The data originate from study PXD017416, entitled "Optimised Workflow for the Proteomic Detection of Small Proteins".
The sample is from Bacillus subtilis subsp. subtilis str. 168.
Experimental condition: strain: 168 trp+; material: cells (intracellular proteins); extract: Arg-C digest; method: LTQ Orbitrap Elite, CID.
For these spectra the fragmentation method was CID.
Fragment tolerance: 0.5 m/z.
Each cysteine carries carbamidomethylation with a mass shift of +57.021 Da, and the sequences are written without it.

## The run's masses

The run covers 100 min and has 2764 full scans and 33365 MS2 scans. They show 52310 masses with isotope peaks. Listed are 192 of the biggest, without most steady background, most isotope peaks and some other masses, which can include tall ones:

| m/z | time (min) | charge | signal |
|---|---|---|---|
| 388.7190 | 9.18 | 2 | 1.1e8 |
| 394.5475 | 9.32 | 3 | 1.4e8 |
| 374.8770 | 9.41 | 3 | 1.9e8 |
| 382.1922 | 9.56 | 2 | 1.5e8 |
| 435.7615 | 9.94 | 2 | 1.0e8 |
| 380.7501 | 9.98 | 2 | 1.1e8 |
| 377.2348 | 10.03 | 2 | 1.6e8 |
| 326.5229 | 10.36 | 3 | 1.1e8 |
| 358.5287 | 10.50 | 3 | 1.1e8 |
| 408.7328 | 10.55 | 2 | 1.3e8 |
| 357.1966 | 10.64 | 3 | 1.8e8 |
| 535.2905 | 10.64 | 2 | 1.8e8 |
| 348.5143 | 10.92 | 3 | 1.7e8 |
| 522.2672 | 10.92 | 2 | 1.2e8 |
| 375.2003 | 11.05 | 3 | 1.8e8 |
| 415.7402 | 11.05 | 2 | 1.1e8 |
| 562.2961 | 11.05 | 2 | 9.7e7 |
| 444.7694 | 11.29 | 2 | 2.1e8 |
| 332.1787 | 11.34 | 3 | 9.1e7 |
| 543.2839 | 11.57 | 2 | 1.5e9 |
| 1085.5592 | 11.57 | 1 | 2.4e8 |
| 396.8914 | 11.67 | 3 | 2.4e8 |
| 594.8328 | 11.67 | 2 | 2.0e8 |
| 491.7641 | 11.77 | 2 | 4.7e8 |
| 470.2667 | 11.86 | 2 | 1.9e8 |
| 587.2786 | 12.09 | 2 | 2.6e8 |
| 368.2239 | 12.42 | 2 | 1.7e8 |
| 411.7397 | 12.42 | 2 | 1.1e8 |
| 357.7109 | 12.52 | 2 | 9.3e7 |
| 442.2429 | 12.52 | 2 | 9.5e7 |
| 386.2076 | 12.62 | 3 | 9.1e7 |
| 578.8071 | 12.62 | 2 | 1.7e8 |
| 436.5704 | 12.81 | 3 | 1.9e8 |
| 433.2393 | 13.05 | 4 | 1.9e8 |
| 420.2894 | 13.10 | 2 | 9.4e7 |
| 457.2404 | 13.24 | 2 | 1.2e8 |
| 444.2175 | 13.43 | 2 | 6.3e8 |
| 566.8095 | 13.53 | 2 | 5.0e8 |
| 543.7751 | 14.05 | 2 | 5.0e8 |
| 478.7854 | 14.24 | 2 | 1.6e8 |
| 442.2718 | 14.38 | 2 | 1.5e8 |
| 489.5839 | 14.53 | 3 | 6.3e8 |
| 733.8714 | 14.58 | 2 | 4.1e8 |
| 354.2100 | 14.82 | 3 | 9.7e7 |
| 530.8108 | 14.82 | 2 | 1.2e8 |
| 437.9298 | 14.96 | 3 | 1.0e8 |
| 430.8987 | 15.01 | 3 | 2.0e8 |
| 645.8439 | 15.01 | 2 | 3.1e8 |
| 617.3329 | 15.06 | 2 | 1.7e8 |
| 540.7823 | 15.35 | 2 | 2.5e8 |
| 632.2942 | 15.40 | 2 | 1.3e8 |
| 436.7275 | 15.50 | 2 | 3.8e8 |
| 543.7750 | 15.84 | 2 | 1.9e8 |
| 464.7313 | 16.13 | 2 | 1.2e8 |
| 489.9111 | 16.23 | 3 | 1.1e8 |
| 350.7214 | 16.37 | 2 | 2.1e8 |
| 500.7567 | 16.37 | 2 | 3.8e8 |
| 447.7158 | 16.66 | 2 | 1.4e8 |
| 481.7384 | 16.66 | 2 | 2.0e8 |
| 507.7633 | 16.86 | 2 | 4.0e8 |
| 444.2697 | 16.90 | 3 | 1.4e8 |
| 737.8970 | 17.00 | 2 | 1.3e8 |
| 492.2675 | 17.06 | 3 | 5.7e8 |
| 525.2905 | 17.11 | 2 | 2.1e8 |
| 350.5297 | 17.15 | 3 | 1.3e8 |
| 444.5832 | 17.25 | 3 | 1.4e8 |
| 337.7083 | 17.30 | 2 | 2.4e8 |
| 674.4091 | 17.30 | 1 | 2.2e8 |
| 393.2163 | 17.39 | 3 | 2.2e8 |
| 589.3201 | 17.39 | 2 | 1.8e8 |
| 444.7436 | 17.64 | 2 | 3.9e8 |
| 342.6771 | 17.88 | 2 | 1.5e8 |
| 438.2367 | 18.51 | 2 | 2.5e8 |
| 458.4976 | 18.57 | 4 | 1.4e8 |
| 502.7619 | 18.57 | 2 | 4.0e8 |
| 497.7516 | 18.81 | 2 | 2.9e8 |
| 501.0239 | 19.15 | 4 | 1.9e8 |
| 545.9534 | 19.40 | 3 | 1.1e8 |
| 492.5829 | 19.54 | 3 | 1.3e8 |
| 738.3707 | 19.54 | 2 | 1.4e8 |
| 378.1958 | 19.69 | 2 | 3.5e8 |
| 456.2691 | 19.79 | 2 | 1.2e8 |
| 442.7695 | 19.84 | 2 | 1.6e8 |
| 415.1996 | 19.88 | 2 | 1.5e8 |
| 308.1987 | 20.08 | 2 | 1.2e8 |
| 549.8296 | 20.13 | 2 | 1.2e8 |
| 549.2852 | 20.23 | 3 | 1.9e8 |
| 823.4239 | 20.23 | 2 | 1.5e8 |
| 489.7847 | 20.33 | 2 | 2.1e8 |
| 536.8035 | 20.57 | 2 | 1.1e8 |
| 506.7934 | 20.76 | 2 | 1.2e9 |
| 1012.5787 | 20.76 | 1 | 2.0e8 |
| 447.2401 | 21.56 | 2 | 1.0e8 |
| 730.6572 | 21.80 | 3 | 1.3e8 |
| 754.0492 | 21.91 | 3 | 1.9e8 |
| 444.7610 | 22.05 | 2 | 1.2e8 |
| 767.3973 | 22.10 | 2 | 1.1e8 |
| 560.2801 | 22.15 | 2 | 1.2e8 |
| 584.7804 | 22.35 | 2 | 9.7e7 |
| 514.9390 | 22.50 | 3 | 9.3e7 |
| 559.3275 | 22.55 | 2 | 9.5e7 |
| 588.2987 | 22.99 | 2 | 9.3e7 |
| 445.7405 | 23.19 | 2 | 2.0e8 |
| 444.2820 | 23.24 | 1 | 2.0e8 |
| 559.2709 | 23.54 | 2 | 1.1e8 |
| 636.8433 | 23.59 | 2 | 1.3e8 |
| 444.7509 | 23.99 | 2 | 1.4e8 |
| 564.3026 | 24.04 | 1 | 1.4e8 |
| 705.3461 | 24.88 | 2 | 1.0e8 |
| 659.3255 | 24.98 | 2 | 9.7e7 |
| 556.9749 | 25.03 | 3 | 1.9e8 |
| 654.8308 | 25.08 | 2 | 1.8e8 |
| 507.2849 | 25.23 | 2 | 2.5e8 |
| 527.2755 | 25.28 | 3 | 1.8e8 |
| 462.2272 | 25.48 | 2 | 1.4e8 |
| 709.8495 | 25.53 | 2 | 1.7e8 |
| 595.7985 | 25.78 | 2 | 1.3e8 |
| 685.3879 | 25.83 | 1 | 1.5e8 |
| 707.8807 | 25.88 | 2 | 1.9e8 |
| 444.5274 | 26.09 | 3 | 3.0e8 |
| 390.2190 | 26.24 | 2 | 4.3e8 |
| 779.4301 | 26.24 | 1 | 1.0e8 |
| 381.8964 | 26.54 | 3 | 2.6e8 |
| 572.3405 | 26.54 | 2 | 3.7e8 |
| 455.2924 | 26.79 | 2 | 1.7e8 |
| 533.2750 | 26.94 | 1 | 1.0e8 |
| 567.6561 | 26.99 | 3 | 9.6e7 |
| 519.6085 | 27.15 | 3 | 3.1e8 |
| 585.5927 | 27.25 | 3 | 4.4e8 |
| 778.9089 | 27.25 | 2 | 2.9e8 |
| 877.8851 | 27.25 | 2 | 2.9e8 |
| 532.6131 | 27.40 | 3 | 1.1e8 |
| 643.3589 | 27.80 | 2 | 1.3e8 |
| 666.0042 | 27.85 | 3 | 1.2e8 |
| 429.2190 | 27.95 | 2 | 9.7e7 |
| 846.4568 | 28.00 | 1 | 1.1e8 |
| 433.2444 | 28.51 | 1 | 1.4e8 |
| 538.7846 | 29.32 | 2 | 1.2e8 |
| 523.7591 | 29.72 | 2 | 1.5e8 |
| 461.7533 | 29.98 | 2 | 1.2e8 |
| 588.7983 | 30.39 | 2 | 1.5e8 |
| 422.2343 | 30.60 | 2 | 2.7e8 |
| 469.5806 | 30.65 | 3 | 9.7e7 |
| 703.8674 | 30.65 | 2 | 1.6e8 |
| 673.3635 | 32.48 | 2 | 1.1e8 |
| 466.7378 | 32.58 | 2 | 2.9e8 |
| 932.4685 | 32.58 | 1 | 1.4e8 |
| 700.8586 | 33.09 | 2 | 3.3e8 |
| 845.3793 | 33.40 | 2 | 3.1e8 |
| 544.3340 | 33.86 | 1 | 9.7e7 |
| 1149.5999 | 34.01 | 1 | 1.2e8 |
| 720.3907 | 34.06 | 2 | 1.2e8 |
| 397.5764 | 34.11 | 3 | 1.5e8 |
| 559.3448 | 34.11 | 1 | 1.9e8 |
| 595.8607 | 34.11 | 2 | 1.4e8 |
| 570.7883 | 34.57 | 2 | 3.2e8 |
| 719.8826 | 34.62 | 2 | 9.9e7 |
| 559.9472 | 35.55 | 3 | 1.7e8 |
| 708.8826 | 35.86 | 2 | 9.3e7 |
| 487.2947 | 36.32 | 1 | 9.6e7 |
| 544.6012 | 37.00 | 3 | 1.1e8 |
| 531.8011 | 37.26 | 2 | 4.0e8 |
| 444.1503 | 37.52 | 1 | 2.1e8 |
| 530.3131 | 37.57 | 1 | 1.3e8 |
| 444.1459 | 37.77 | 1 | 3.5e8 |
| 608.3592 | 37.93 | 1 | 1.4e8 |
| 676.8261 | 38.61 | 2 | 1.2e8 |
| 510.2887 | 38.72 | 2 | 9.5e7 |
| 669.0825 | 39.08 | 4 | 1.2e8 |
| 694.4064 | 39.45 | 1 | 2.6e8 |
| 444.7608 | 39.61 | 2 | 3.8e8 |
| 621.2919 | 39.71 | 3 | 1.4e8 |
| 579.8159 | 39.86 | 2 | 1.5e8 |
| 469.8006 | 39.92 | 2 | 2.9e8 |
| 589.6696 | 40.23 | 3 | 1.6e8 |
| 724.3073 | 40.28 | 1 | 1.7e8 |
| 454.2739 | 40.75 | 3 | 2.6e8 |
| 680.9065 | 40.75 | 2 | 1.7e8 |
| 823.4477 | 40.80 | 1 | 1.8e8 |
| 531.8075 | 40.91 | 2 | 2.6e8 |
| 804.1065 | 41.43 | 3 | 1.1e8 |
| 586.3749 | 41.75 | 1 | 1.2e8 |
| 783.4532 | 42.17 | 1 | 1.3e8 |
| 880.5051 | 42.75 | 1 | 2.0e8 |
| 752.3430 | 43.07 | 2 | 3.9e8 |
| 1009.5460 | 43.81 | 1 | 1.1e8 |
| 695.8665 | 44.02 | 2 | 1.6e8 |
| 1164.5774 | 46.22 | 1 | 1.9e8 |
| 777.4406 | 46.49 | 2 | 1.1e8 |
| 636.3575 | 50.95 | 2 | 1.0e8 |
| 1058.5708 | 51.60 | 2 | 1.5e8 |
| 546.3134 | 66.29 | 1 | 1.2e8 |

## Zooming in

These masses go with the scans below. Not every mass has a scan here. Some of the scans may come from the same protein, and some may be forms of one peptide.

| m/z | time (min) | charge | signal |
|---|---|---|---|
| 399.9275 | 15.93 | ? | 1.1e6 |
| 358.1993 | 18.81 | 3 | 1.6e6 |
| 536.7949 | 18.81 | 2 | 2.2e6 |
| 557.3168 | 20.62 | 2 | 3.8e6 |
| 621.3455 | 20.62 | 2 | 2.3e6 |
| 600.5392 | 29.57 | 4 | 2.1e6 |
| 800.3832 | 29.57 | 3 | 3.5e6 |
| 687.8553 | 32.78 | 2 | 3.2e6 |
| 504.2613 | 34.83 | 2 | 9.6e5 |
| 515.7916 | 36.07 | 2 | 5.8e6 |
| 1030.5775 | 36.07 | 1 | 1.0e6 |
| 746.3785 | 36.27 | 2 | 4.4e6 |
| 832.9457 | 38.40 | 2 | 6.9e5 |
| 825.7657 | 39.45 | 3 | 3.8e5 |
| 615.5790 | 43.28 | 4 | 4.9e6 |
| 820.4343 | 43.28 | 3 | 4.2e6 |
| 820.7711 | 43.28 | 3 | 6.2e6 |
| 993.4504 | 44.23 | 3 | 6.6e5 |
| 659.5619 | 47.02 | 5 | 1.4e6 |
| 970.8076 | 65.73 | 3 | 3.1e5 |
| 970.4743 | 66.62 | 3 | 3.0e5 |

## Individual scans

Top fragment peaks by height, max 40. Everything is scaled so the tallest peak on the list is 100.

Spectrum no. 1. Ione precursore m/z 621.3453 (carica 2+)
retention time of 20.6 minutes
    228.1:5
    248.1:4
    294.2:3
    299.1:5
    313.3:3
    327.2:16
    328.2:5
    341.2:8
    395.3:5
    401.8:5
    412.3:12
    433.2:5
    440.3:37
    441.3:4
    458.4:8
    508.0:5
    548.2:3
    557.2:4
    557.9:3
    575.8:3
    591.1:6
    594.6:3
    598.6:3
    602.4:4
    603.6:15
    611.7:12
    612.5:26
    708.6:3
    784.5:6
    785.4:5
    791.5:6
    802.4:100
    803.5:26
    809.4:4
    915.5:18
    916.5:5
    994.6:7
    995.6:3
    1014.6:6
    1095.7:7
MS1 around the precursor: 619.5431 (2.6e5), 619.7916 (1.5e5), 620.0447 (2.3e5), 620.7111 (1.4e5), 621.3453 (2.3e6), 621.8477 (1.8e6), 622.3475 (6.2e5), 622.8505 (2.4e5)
Rank 1: GAVVLPNGTGKTQ - very strong, 99%
Protein: Large ribosomal subunit protein uL1 (rplA, Q06797)
Fragment assignments:
228.1: b3
248.1: y2
299.1: a4
327.2: b4
401.8: y8(2+)
412.3: a5
433.2: y4
440.3: b5
441.3: b5 13C
458.4: y9(2+)
508.0: y10(2+)
612.5: parent-H2O(2+)
784.5: y8-H2O
791.5: b9-H2O
802.4: y8
803.5: y8 13C
809.4: b9
915.5: y9
916.5: y9 13C
994.6: b11
995.6: b11 13C
1014.6: y10

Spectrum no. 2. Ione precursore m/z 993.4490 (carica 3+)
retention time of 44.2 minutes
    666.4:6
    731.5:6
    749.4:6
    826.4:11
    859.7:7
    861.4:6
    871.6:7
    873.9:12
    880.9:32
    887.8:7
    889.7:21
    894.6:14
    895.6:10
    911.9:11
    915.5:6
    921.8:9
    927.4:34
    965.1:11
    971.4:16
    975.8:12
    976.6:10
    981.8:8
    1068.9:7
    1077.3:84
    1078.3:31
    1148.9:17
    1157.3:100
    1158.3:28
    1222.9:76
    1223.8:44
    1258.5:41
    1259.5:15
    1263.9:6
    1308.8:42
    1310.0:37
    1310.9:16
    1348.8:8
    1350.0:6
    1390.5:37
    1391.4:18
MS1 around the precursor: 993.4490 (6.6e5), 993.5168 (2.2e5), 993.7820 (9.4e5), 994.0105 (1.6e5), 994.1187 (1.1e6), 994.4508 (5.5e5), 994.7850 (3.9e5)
Rank 1: AQYTAMCYPDGGTVDDLLIYQKGENR - strong, 90%
Protein: Aminomethyltransferase (gcvT, P54378)
Fragment assignments:
666.4: b6
731.5: y6
749.4: b14-H2O(2+)
826.4: b7
861.4: y15(2+)
889.7: y16(2+)
894.6: y7
927.4: y24(3+)
971.4: b8-H2O
1077.3: y19(2+)
1157.3: y20(2+)
1222.9: y21(2+)
1258.5: b11
1259.5: b11 13C
1308.8: y23(2+)
1348.8: y11
1350.0: y11 13C
1390.5: y24(2+)

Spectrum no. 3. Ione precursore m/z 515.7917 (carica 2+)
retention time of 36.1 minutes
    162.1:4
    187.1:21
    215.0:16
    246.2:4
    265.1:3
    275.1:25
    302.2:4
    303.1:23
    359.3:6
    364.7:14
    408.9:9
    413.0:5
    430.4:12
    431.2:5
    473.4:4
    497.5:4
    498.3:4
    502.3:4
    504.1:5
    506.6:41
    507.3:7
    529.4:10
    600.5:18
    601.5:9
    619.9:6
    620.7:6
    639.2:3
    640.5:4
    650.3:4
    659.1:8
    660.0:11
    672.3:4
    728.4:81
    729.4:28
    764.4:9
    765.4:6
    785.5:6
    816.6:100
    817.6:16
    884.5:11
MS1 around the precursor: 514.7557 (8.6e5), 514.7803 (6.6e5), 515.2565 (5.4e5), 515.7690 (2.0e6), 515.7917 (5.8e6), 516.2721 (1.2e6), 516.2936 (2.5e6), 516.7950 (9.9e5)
Rank 1: DVSEAVALVK - very strong, 99%
Protein: Large ribosomal subunit protein uL1 (rplA, Q06797)
Fragment assignments:
187.1: a2
215.0: b2
246.2: y2
302.2: b3
359.3: y3
408.9: y8(2+)
430.4: y4
431.2: b4
502.3: b5
506.6: parent-H2O(2+)
529.4: y5
600.5: y6
601.5: y6 13C
672.3: b7
785.5: b8
816.6: y8
817.6: y8 13C
884.5: b9

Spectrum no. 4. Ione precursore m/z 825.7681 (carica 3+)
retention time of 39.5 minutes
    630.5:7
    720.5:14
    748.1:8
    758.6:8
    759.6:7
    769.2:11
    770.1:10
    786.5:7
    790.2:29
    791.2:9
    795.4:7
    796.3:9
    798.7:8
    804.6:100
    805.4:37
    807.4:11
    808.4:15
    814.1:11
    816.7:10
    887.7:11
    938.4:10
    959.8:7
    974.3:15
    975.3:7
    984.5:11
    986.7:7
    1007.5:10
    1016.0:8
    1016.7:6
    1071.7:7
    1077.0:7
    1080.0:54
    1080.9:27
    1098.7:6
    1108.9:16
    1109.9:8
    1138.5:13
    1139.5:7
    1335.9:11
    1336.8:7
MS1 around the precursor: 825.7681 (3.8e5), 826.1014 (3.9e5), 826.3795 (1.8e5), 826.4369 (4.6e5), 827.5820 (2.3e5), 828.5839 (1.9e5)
Rank 1: GLM[+15.9949]PNPKTGTVTFEVEKAIGEIK - strong, 90%
Protein: Large ribosomal subunit protein uL1 (rplA, Q06797)
Fragment assignments:
630.5: y6
758.6: y7
769.2: y21(3+)
795.4: b15(2+)
887.7: y8
974.3: y18(2+)
986.7: y9
1016.0: b19(2+)
1080.0: y20(2+)
1098.7: y10-NH3
1108.9: b21(2+)

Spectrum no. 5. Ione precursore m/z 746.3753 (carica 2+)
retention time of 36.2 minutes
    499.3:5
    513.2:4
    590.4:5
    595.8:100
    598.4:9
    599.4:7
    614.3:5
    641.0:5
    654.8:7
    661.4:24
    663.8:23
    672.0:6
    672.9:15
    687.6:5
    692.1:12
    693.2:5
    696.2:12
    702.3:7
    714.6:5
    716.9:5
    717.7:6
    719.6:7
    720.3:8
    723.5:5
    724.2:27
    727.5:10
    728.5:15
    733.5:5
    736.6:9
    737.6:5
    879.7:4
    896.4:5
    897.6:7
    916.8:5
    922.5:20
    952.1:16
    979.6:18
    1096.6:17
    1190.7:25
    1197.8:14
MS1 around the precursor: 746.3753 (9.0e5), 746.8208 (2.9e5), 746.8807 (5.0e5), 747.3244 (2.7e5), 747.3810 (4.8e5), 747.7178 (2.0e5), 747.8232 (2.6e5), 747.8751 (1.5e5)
Rank 1: GLMPNPKTGTVTFE - very strong, 99%
Protein: Large ribosomal subunit protein uL1 (rplA, Q06797)
Fragment assignments:
513.2: b5
595.8: y11(2+)
661.4: y12(2+)
672.9: b13(2+)
720.3: b7-H2O
896.4: b9
979.6: y9
1096.6: b11
1190.7: y11
1197.8: b12

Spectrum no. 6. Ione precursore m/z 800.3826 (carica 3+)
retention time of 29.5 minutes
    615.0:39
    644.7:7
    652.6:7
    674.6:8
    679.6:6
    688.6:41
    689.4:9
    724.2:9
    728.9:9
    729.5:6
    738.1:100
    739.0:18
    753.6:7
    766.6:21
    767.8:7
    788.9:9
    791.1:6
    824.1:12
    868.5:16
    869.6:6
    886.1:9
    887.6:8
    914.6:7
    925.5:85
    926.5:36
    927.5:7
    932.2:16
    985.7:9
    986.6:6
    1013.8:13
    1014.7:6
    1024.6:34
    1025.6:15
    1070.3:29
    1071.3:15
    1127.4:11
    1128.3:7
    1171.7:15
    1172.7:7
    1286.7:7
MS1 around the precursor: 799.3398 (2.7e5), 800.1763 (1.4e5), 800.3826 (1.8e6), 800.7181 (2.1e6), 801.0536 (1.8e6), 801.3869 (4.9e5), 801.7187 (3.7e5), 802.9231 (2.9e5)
Rank 1: GEKAKEAEAAGADFVGDTDYINK - very strong, 99%
Protein: Large ribosomal subunit protein uL1 (rplA, Q06797)
Fragment assignments:
615.0: b13(2+)
688.6: b14(2+)
728.9: b15-H2O(2+)
738.1: b15(2+)
753.6: y6
766.6: b16(2+)
824.1: b17(2+)
868.5: y7
869.6: y7 13C
914.6: b9
925.5: y8
926.5: y8 13C
932.2: b19(2+)
985.7: b10
986.6: b10 13C
1013.8: b20(2+)
1024.6: y9
1025.6: y9 13C
1070.3: b21(2+)
1127.4: b22(2+)
1171.7: y10
1172.7: y10 13C
1286.7: y11

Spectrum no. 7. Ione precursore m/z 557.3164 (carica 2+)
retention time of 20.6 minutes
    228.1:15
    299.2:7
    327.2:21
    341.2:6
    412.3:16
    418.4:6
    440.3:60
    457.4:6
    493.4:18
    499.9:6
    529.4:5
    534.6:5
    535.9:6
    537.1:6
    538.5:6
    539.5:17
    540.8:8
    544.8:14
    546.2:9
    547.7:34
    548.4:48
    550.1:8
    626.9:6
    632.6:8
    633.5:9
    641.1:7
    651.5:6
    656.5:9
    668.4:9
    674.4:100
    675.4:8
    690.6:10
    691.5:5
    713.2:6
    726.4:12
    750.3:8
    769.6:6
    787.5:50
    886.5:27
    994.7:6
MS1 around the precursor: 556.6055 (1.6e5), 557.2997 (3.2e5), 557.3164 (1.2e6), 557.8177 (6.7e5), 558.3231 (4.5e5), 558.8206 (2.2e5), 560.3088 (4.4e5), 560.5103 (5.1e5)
Compared with scan 1, the neutral mass is about 128.06 Da lighter. The two peak together, so the shorter may have broken off the longer in the ion source. Recurring here: scan 1's b3, b4, b5 and b11. Moved by the same mass: scan 1's y8 to 674.4 (y7 here), y9 to 787.5 (y8 here), y10 to 886.5 (y9 here).
Rank 1: GAVVLPNGTGKT - very strong, 99%
Protein: Large ribosomal subunit protein uL1 (rplA, Q06797)
Fragment assignments:
228.1: b3
299.2: a4
327.2: b4
412.3: a5
440.3: b5
493.4: y10(2+)
548.4: parent-H2O(2+)
633.5: b7-H2O
651.5: b7
674.4: y7
675.4: y7 13C
787.5: y8
886.5: y9
994.7: b11

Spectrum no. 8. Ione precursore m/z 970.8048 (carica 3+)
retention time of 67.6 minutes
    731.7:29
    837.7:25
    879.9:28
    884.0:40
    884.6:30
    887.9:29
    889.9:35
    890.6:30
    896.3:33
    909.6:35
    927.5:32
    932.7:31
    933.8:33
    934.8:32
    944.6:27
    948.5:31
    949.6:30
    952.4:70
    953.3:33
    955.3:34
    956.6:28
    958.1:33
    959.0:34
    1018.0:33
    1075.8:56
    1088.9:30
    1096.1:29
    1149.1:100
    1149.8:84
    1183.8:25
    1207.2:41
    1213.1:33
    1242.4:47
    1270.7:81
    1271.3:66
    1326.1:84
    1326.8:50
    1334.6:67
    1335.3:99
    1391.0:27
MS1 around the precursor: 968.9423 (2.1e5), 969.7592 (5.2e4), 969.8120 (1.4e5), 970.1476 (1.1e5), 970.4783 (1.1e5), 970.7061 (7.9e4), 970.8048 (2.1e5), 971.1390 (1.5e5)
Rank 1: IQQGWFDFDVIVATPDMMGEVGKIGR as its M+1 isotope - moderate, 70%; or IQ[+0.9840]QGWFDFDVIVATPDMMGEVGKIGR - very weak, 10%; or IQQ[+0.9840]GWFDFDVIVATPDMMGEVGKIGR - very weak, 10%
Protein: Large ribosomal subunit protein uL1 (rplA, Q06797)
Fragment assignments for the first candidate:
731.7: y14(2+)
837.7: y16(2+)
944.6: y18(2+)
1018.0: y19(2+)
1075.8: y20(2+)
1149.1: y21(2+)
1242.4: y22(2+)
1270.7: y23(2+)
1334.6: y24(2+)

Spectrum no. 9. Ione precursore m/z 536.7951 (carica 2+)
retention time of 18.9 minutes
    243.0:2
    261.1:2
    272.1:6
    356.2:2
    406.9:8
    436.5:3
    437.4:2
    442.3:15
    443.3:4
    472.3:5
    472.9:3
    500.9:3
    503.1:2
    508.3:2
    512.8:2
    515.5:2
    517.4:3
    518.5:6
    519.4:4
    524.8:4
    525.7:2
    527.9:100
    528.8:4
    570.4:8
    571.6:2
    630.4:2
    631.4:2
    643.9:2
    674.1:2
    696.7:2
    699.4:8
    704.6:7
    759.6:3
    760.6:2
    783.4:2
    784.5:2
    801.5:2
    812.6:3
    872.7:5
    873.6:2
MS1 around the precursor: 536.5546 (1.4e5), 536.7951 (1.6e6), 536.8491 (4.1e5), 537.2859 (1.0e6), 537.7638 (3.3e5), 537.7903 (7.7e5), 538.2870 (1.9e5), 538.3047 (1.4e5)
Rank 1: EMIEKGIPR - very strong, 99%
Protein: Aminomethyltransferase (gcvT, P54378)
Fragment assignments:
261.1: b2
272.1: y2
406.9: y7(2+)
442.3: y4
443.3: y4 13C
472.3: y8(2+)
503.1: b4
527.9: parent-H2O(2+)
570.4: y5
571.6: y5 13C
631.4: b5
699.4: y6
784.5: b7-NH3
801.5: b7
812.6: y7

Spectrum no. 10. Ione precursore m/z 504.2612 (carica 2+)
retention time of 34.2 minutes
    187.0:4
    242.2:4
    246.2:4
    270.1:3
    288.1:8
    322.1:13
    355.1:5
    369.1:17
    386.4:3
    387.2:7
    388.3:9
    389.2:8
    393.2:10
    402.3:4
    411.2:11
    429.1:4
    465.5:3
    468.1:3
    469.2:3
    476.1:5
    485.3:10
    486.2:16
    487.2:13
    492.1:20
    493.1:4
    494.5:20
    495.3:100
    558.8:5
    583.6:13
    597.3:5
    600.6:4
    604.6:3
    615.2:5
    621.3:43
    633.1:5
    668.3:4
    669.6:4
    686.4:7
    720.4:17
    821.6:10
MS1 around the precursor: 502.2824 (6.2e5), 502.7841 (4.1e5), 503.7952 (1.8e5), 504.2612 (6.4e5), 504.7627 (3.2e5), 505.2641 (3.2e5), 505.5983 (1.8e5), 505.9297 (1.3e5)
Rank 1: DATVEVAFR - very strong, 99%
Protein: Large ribosomal subunit protein uL1 (rplA, Q06797)
Fragment assignments:
187.0: b2
270.1: b3-H2O
288.1: b3
322.1: y2
369.1: b4-H2O
387.2: b4
393.2: y3
411.2: y7(2+)
495.3: parent-H2O(2+)
597.3: b6-H2O
615.2: b6
621.3: y5
668.3: b7-H2O
686.4: b7
720.4: y6
821.6: y7

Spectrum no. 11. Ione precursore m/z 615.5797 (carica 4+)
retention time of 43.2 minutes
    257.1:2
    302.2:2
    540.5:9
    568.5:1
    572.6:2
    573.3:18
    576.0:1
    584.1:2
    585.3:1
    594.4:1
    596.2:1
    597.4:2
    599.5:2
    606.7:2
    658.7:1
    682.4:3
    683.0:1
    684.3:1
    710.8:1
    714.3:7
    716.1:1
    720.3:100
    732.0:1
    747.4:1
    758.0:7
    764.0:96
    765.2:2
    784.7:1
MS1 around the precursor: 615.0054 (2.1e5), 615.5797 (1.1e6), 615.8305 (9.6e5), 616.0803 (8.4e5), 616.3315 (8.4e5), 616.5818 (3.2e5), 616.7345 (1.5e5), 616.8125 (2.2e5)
Rank 1: GLMPNPKTGTVTFEVEKAIGEIK - strong, 90%
Protein: Large ribosomal subunit protein uL1 (rplA, Q06797)
Fragment assignments:
257.1: b5(2+)
682.4: y12(2+)
714.3: y20-H2O(3+)
720.3: y20(3+) or b7-H2O
764.0: y21(3+)

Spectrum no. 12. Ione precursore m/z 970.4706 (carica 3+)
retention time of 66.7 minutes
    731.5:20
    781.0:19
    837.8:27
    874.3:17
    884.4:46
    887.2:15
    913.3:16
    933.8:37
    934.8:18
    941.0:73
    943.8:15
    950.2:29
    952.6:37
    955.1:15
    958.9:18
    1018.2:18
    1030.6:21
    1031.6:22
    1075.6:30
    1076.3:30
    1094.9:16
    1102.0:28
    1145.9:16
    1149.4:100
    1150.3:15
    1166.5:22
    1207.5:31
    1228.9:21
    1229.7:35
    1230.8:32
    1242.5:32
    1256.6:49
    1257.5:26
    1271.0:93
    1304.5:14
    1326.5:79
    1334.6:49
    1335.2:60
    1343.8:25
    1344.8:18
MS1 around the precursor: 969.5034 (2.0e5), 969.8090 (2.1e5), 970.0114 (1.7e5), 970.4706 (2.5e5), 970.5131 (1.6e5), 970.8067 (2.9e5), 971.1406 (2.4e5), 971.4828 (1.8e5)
Rank 1: IQQGWFDFDVIVATPDMMGEVGKIGR - strong, 90%
Protein: Large ribosomal subunit protein uL1 (rplA, Q06797)
Fragment assignments:
731.5: y14(2+)
781.0: y15(2+)
837.8: y16(2+)
887.2: y17(2+)
1018.2: y19(2+)
1075.6: y20(2+)
1149.4: y21(2+)
1242.5: y22(2+)
1271.0: y23(2+)
1334.6: y24(2+)

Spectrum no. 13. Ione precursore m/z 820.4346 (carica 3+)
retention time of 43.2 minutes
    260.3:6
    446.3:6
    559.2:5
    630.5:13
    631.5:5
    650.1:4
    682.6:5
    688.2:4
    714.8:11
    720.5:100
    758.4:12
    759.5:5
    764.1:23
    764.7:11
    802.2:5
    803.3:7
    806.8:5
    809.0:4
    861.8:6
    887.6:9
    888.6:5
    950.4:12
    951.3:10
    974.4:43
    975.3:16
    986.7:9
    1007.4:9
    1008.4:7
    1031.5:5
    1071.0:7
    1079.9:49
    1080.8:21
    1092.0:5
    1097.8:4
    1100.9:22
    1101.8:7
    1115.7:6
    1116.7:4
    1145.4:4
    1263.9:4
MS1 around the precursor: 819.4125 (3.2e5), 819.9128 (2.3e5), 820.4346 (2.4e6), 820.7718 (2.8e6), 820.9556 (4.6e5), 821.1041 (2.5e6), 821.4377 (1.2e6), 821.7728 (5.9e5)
Against scan 4, this peptide measures about 16.00 Da lighter. Recurring here: scan 4's y6, y8, y9, y18(2+) and y20(2+). Shifted by that mass, divided by the ion's charge: that scan's b21(2+) to 1100.9, y21(3+) to 764.1.
Rank 1: GLMPNPKTGTVTFEVEKAIGEIK - very strong, 99%
Protein: Large ribosomal subunit protein uL1 (rplA, Q06797)
Fragment assignments:
260.3: y2
446.3: y4
630.5: y6
631.5: y6 13C
682.6: y12(2+)
720.5: b7-H2O or y20(3+)
764.1: y21(3+)
861.8: y16(2+)
887.6: y8
888.6: y8 13C
974.4: y18(2+)
986.7: y9
1007.4: b19(2+)
1079.9: y20(2+)
1097.8: y10-H2O
1100.9: b21(2+)
1115.7: y10
1116.7: y10 13C
1145.4: y21(2+)

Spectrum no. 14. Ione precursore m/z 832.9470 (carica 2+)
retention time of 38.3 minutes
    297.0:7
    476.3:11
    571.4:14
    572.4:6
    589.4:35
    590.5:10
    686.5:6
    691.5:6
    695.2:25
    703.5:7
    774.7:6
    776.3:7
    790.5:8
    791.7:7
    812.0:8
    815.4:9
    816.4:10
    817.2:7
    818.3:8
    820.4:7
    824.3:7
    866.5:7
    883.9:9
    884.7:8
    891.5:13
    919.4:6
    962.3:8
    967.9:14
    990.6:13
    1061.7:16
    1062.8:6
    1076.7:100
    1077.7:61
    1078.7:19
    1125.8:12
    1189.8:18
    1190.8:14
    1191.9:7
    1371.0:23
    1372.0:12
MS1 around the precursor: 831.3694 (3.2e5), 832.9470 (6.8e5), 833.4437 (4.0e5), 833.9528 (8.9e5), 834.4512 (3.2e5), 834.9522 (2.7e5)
Rank 1: FEAKLPLYGQELTR - strong, 90%
Protein: Aminomethyltransferase (gcvT, P54378)
Fragment assignments:
476.3: b4
571.4: b5-H2O
589.4: b5
590.5: b5 13C
695.2: y12(2+)
703.5: y6
824.3: parent-H2O(2+)
866.5: y7
1076.7: y9
1077.7: y9 13C
1189.8: y10
1190.8: y10 13C
1371.0: y12-H2O
1372.0: y12-H2O 13C

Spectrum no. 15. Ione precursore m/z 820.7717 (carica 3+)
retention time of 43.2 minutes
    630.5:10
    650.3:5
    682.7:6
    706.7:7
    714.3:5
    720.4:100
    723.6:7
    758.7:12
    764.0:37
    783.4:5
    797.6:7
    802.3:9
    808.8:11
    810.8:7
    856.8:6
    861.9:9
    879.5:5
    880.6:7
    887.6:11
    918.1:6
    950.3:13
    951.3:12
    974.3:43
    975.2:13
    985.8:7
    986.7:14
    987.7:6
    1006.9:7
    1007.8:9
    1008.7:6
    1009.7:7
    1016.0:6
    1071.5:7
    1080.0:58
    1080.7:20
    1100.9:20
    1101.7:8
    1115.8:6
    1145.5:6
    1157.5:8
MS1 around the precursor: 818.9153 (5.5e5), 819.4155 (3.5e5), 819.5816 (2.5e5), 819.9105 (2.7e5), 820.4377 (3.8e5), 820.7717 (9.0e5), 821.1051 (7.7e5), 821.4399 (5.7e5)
Relative to scan 13, the neutral mass is about 1.01 Da heavier. The peaks in common include scan 13's y6, y8, y9, y10, y16(2+), y18(2+) and y20(2+).
Rank 1: GLMPN[+0.9840]PKTGTVTFEVEKAIGEIK - moderate, 80%; or GLMPNPKTGTVTFEVEKAIGEIK as its M+1 isotope - very weak, 5%
Protein: Large ribosomal subunit protein uL1 (rplA, Q06797)
Fragment assignments for the first candidate:
630.5: y6
720.4: y20(3+)
758.7: y7
802.3: y15-H2O(2+) or y22(3+)
861.9: y16(2+)
879.5: b9-H2O
880.6: b9-NH3
887.6: y8
974.3: y18(2+)
986.7: y9
987.7: y9 13C
1080.0: y20(2+)
1115.8: y10

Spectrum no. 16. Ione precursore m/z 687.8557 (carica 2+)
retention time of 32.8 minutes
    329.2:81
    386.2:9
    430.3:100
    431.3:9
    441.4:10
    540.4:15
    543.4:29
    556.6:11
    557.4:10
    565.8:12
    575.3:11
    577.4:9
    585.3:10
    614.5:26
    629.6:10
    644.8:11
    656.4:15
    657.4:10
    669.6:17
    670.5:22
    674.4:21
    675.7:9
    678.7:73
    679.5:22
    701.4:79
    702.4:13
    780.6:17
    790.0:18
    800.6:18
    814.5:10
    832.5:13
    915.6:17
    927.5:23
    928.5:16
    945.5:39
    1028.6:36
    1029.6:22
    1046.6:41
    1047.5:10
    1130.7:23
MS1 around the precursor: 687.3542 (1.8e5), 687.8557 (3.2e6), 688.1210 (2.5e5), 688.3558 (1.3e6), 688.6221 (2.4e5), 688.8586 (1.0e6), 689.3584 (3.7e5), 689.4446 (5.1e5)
Rank 1: LMTNDVSALTPGR - very strong, 99%
Protein: Aminomethyltransferase (gcvT, P54378)
Fragment assignments:
329.2: y3
430.3: y4
431.3: y4 13C
543.4: y5
565.8: y11(2+)
575.3: b5
614.5: y6
656.4: b6-H2O
674.4: b6
678.7: parent-H2O(2+)
701.4: y7
702.4: y7 13C
800.6: y8
814.5: b8-H2O
832.5: b8
915.6: y9
927.5: b9-H2O
945.5: b9
1028.6: b10-H2O
1046.6: b10
1047.5: b10 13C
1130.7: y11

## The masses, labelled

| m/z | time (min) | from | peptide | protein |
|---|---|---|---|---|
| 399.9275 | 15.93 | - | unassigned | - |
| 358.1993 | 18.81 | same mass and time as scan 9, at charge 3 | EMIEKGIPR | gcvT |
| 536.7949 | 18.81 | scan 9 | EMIEKGIPR | gcvT |
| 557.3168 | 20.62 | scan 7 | GAVVLPNGTGKT | rplA |
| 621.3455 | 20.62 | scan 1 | GAVVLPNGTGKTQ | rplA |
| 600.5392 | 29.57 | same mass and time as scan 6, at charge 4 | GEKAKEAEAAGADFVGDTDYINK | rplA |
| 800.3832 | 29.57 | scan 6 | GEKAKEAEAAGADFVGDTDYINK | rplA |
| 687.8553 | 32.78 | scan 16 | LMTNDVSALTPGR | gcvT |
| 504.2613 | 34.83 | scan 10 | DATVEVAFR | rplA |
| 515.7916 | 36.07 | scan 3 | DVSEAVALVK | rplA |
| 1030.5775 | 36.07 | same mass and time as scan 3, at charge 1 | DVSEAVALVK | rplA |
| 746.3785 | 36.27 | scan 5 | GLMPNPKTGTVTFE | rplA |
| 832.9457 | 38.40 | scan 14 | FEAKLPLYGQELTR | gcvT |
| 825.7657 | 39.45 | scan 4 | GLM[+15.9949]PNPKTGTVTFEVEKAIGEIK | rplA |
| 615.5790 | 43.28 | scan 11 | GLMPNPKTGTVTFEVEKAIGEIK | rplA |
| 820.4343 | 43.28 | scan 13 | GLMPNPKTGTVTFEVEKAIGEIK | rplA |
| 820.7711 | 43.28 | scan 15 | GLMPN[+0.9840]PKTGTVTFEVEKAIGEIK (uncertain) | rplA |
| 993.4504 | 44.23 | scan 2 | AQYTAMCYPDGGTVDDLLIYQKGENR | gcvT |
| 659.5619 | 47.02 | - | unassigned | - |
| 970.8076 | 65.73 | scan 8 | IQQGWFDFDVIVATPDMMGEVGKIGR as its M+1 isotope (uncertain) | rplA |
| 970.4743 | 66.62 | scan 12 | IQQGWFDFDVIVATPDMMGEVGKIGR | rplA |

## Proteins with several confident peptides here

- Scans 1, 3, 4, 5, 6, 7, 8, 10, 11, 12, 13 and 15: 8 peptides of Large ribosomal subunit protein uL1 (rplA, Q06797). These scans cover residues 22-31, 39-47, 61-73, 81-129 and 135-157 of its 232 residues.
- Scans 2, 9, 14 and 16: 4 peptides of Aminomethyltransferase (gcvT, P54378). These scans cover residues 69-107, 233-246 and 289-297 of its 362 residues.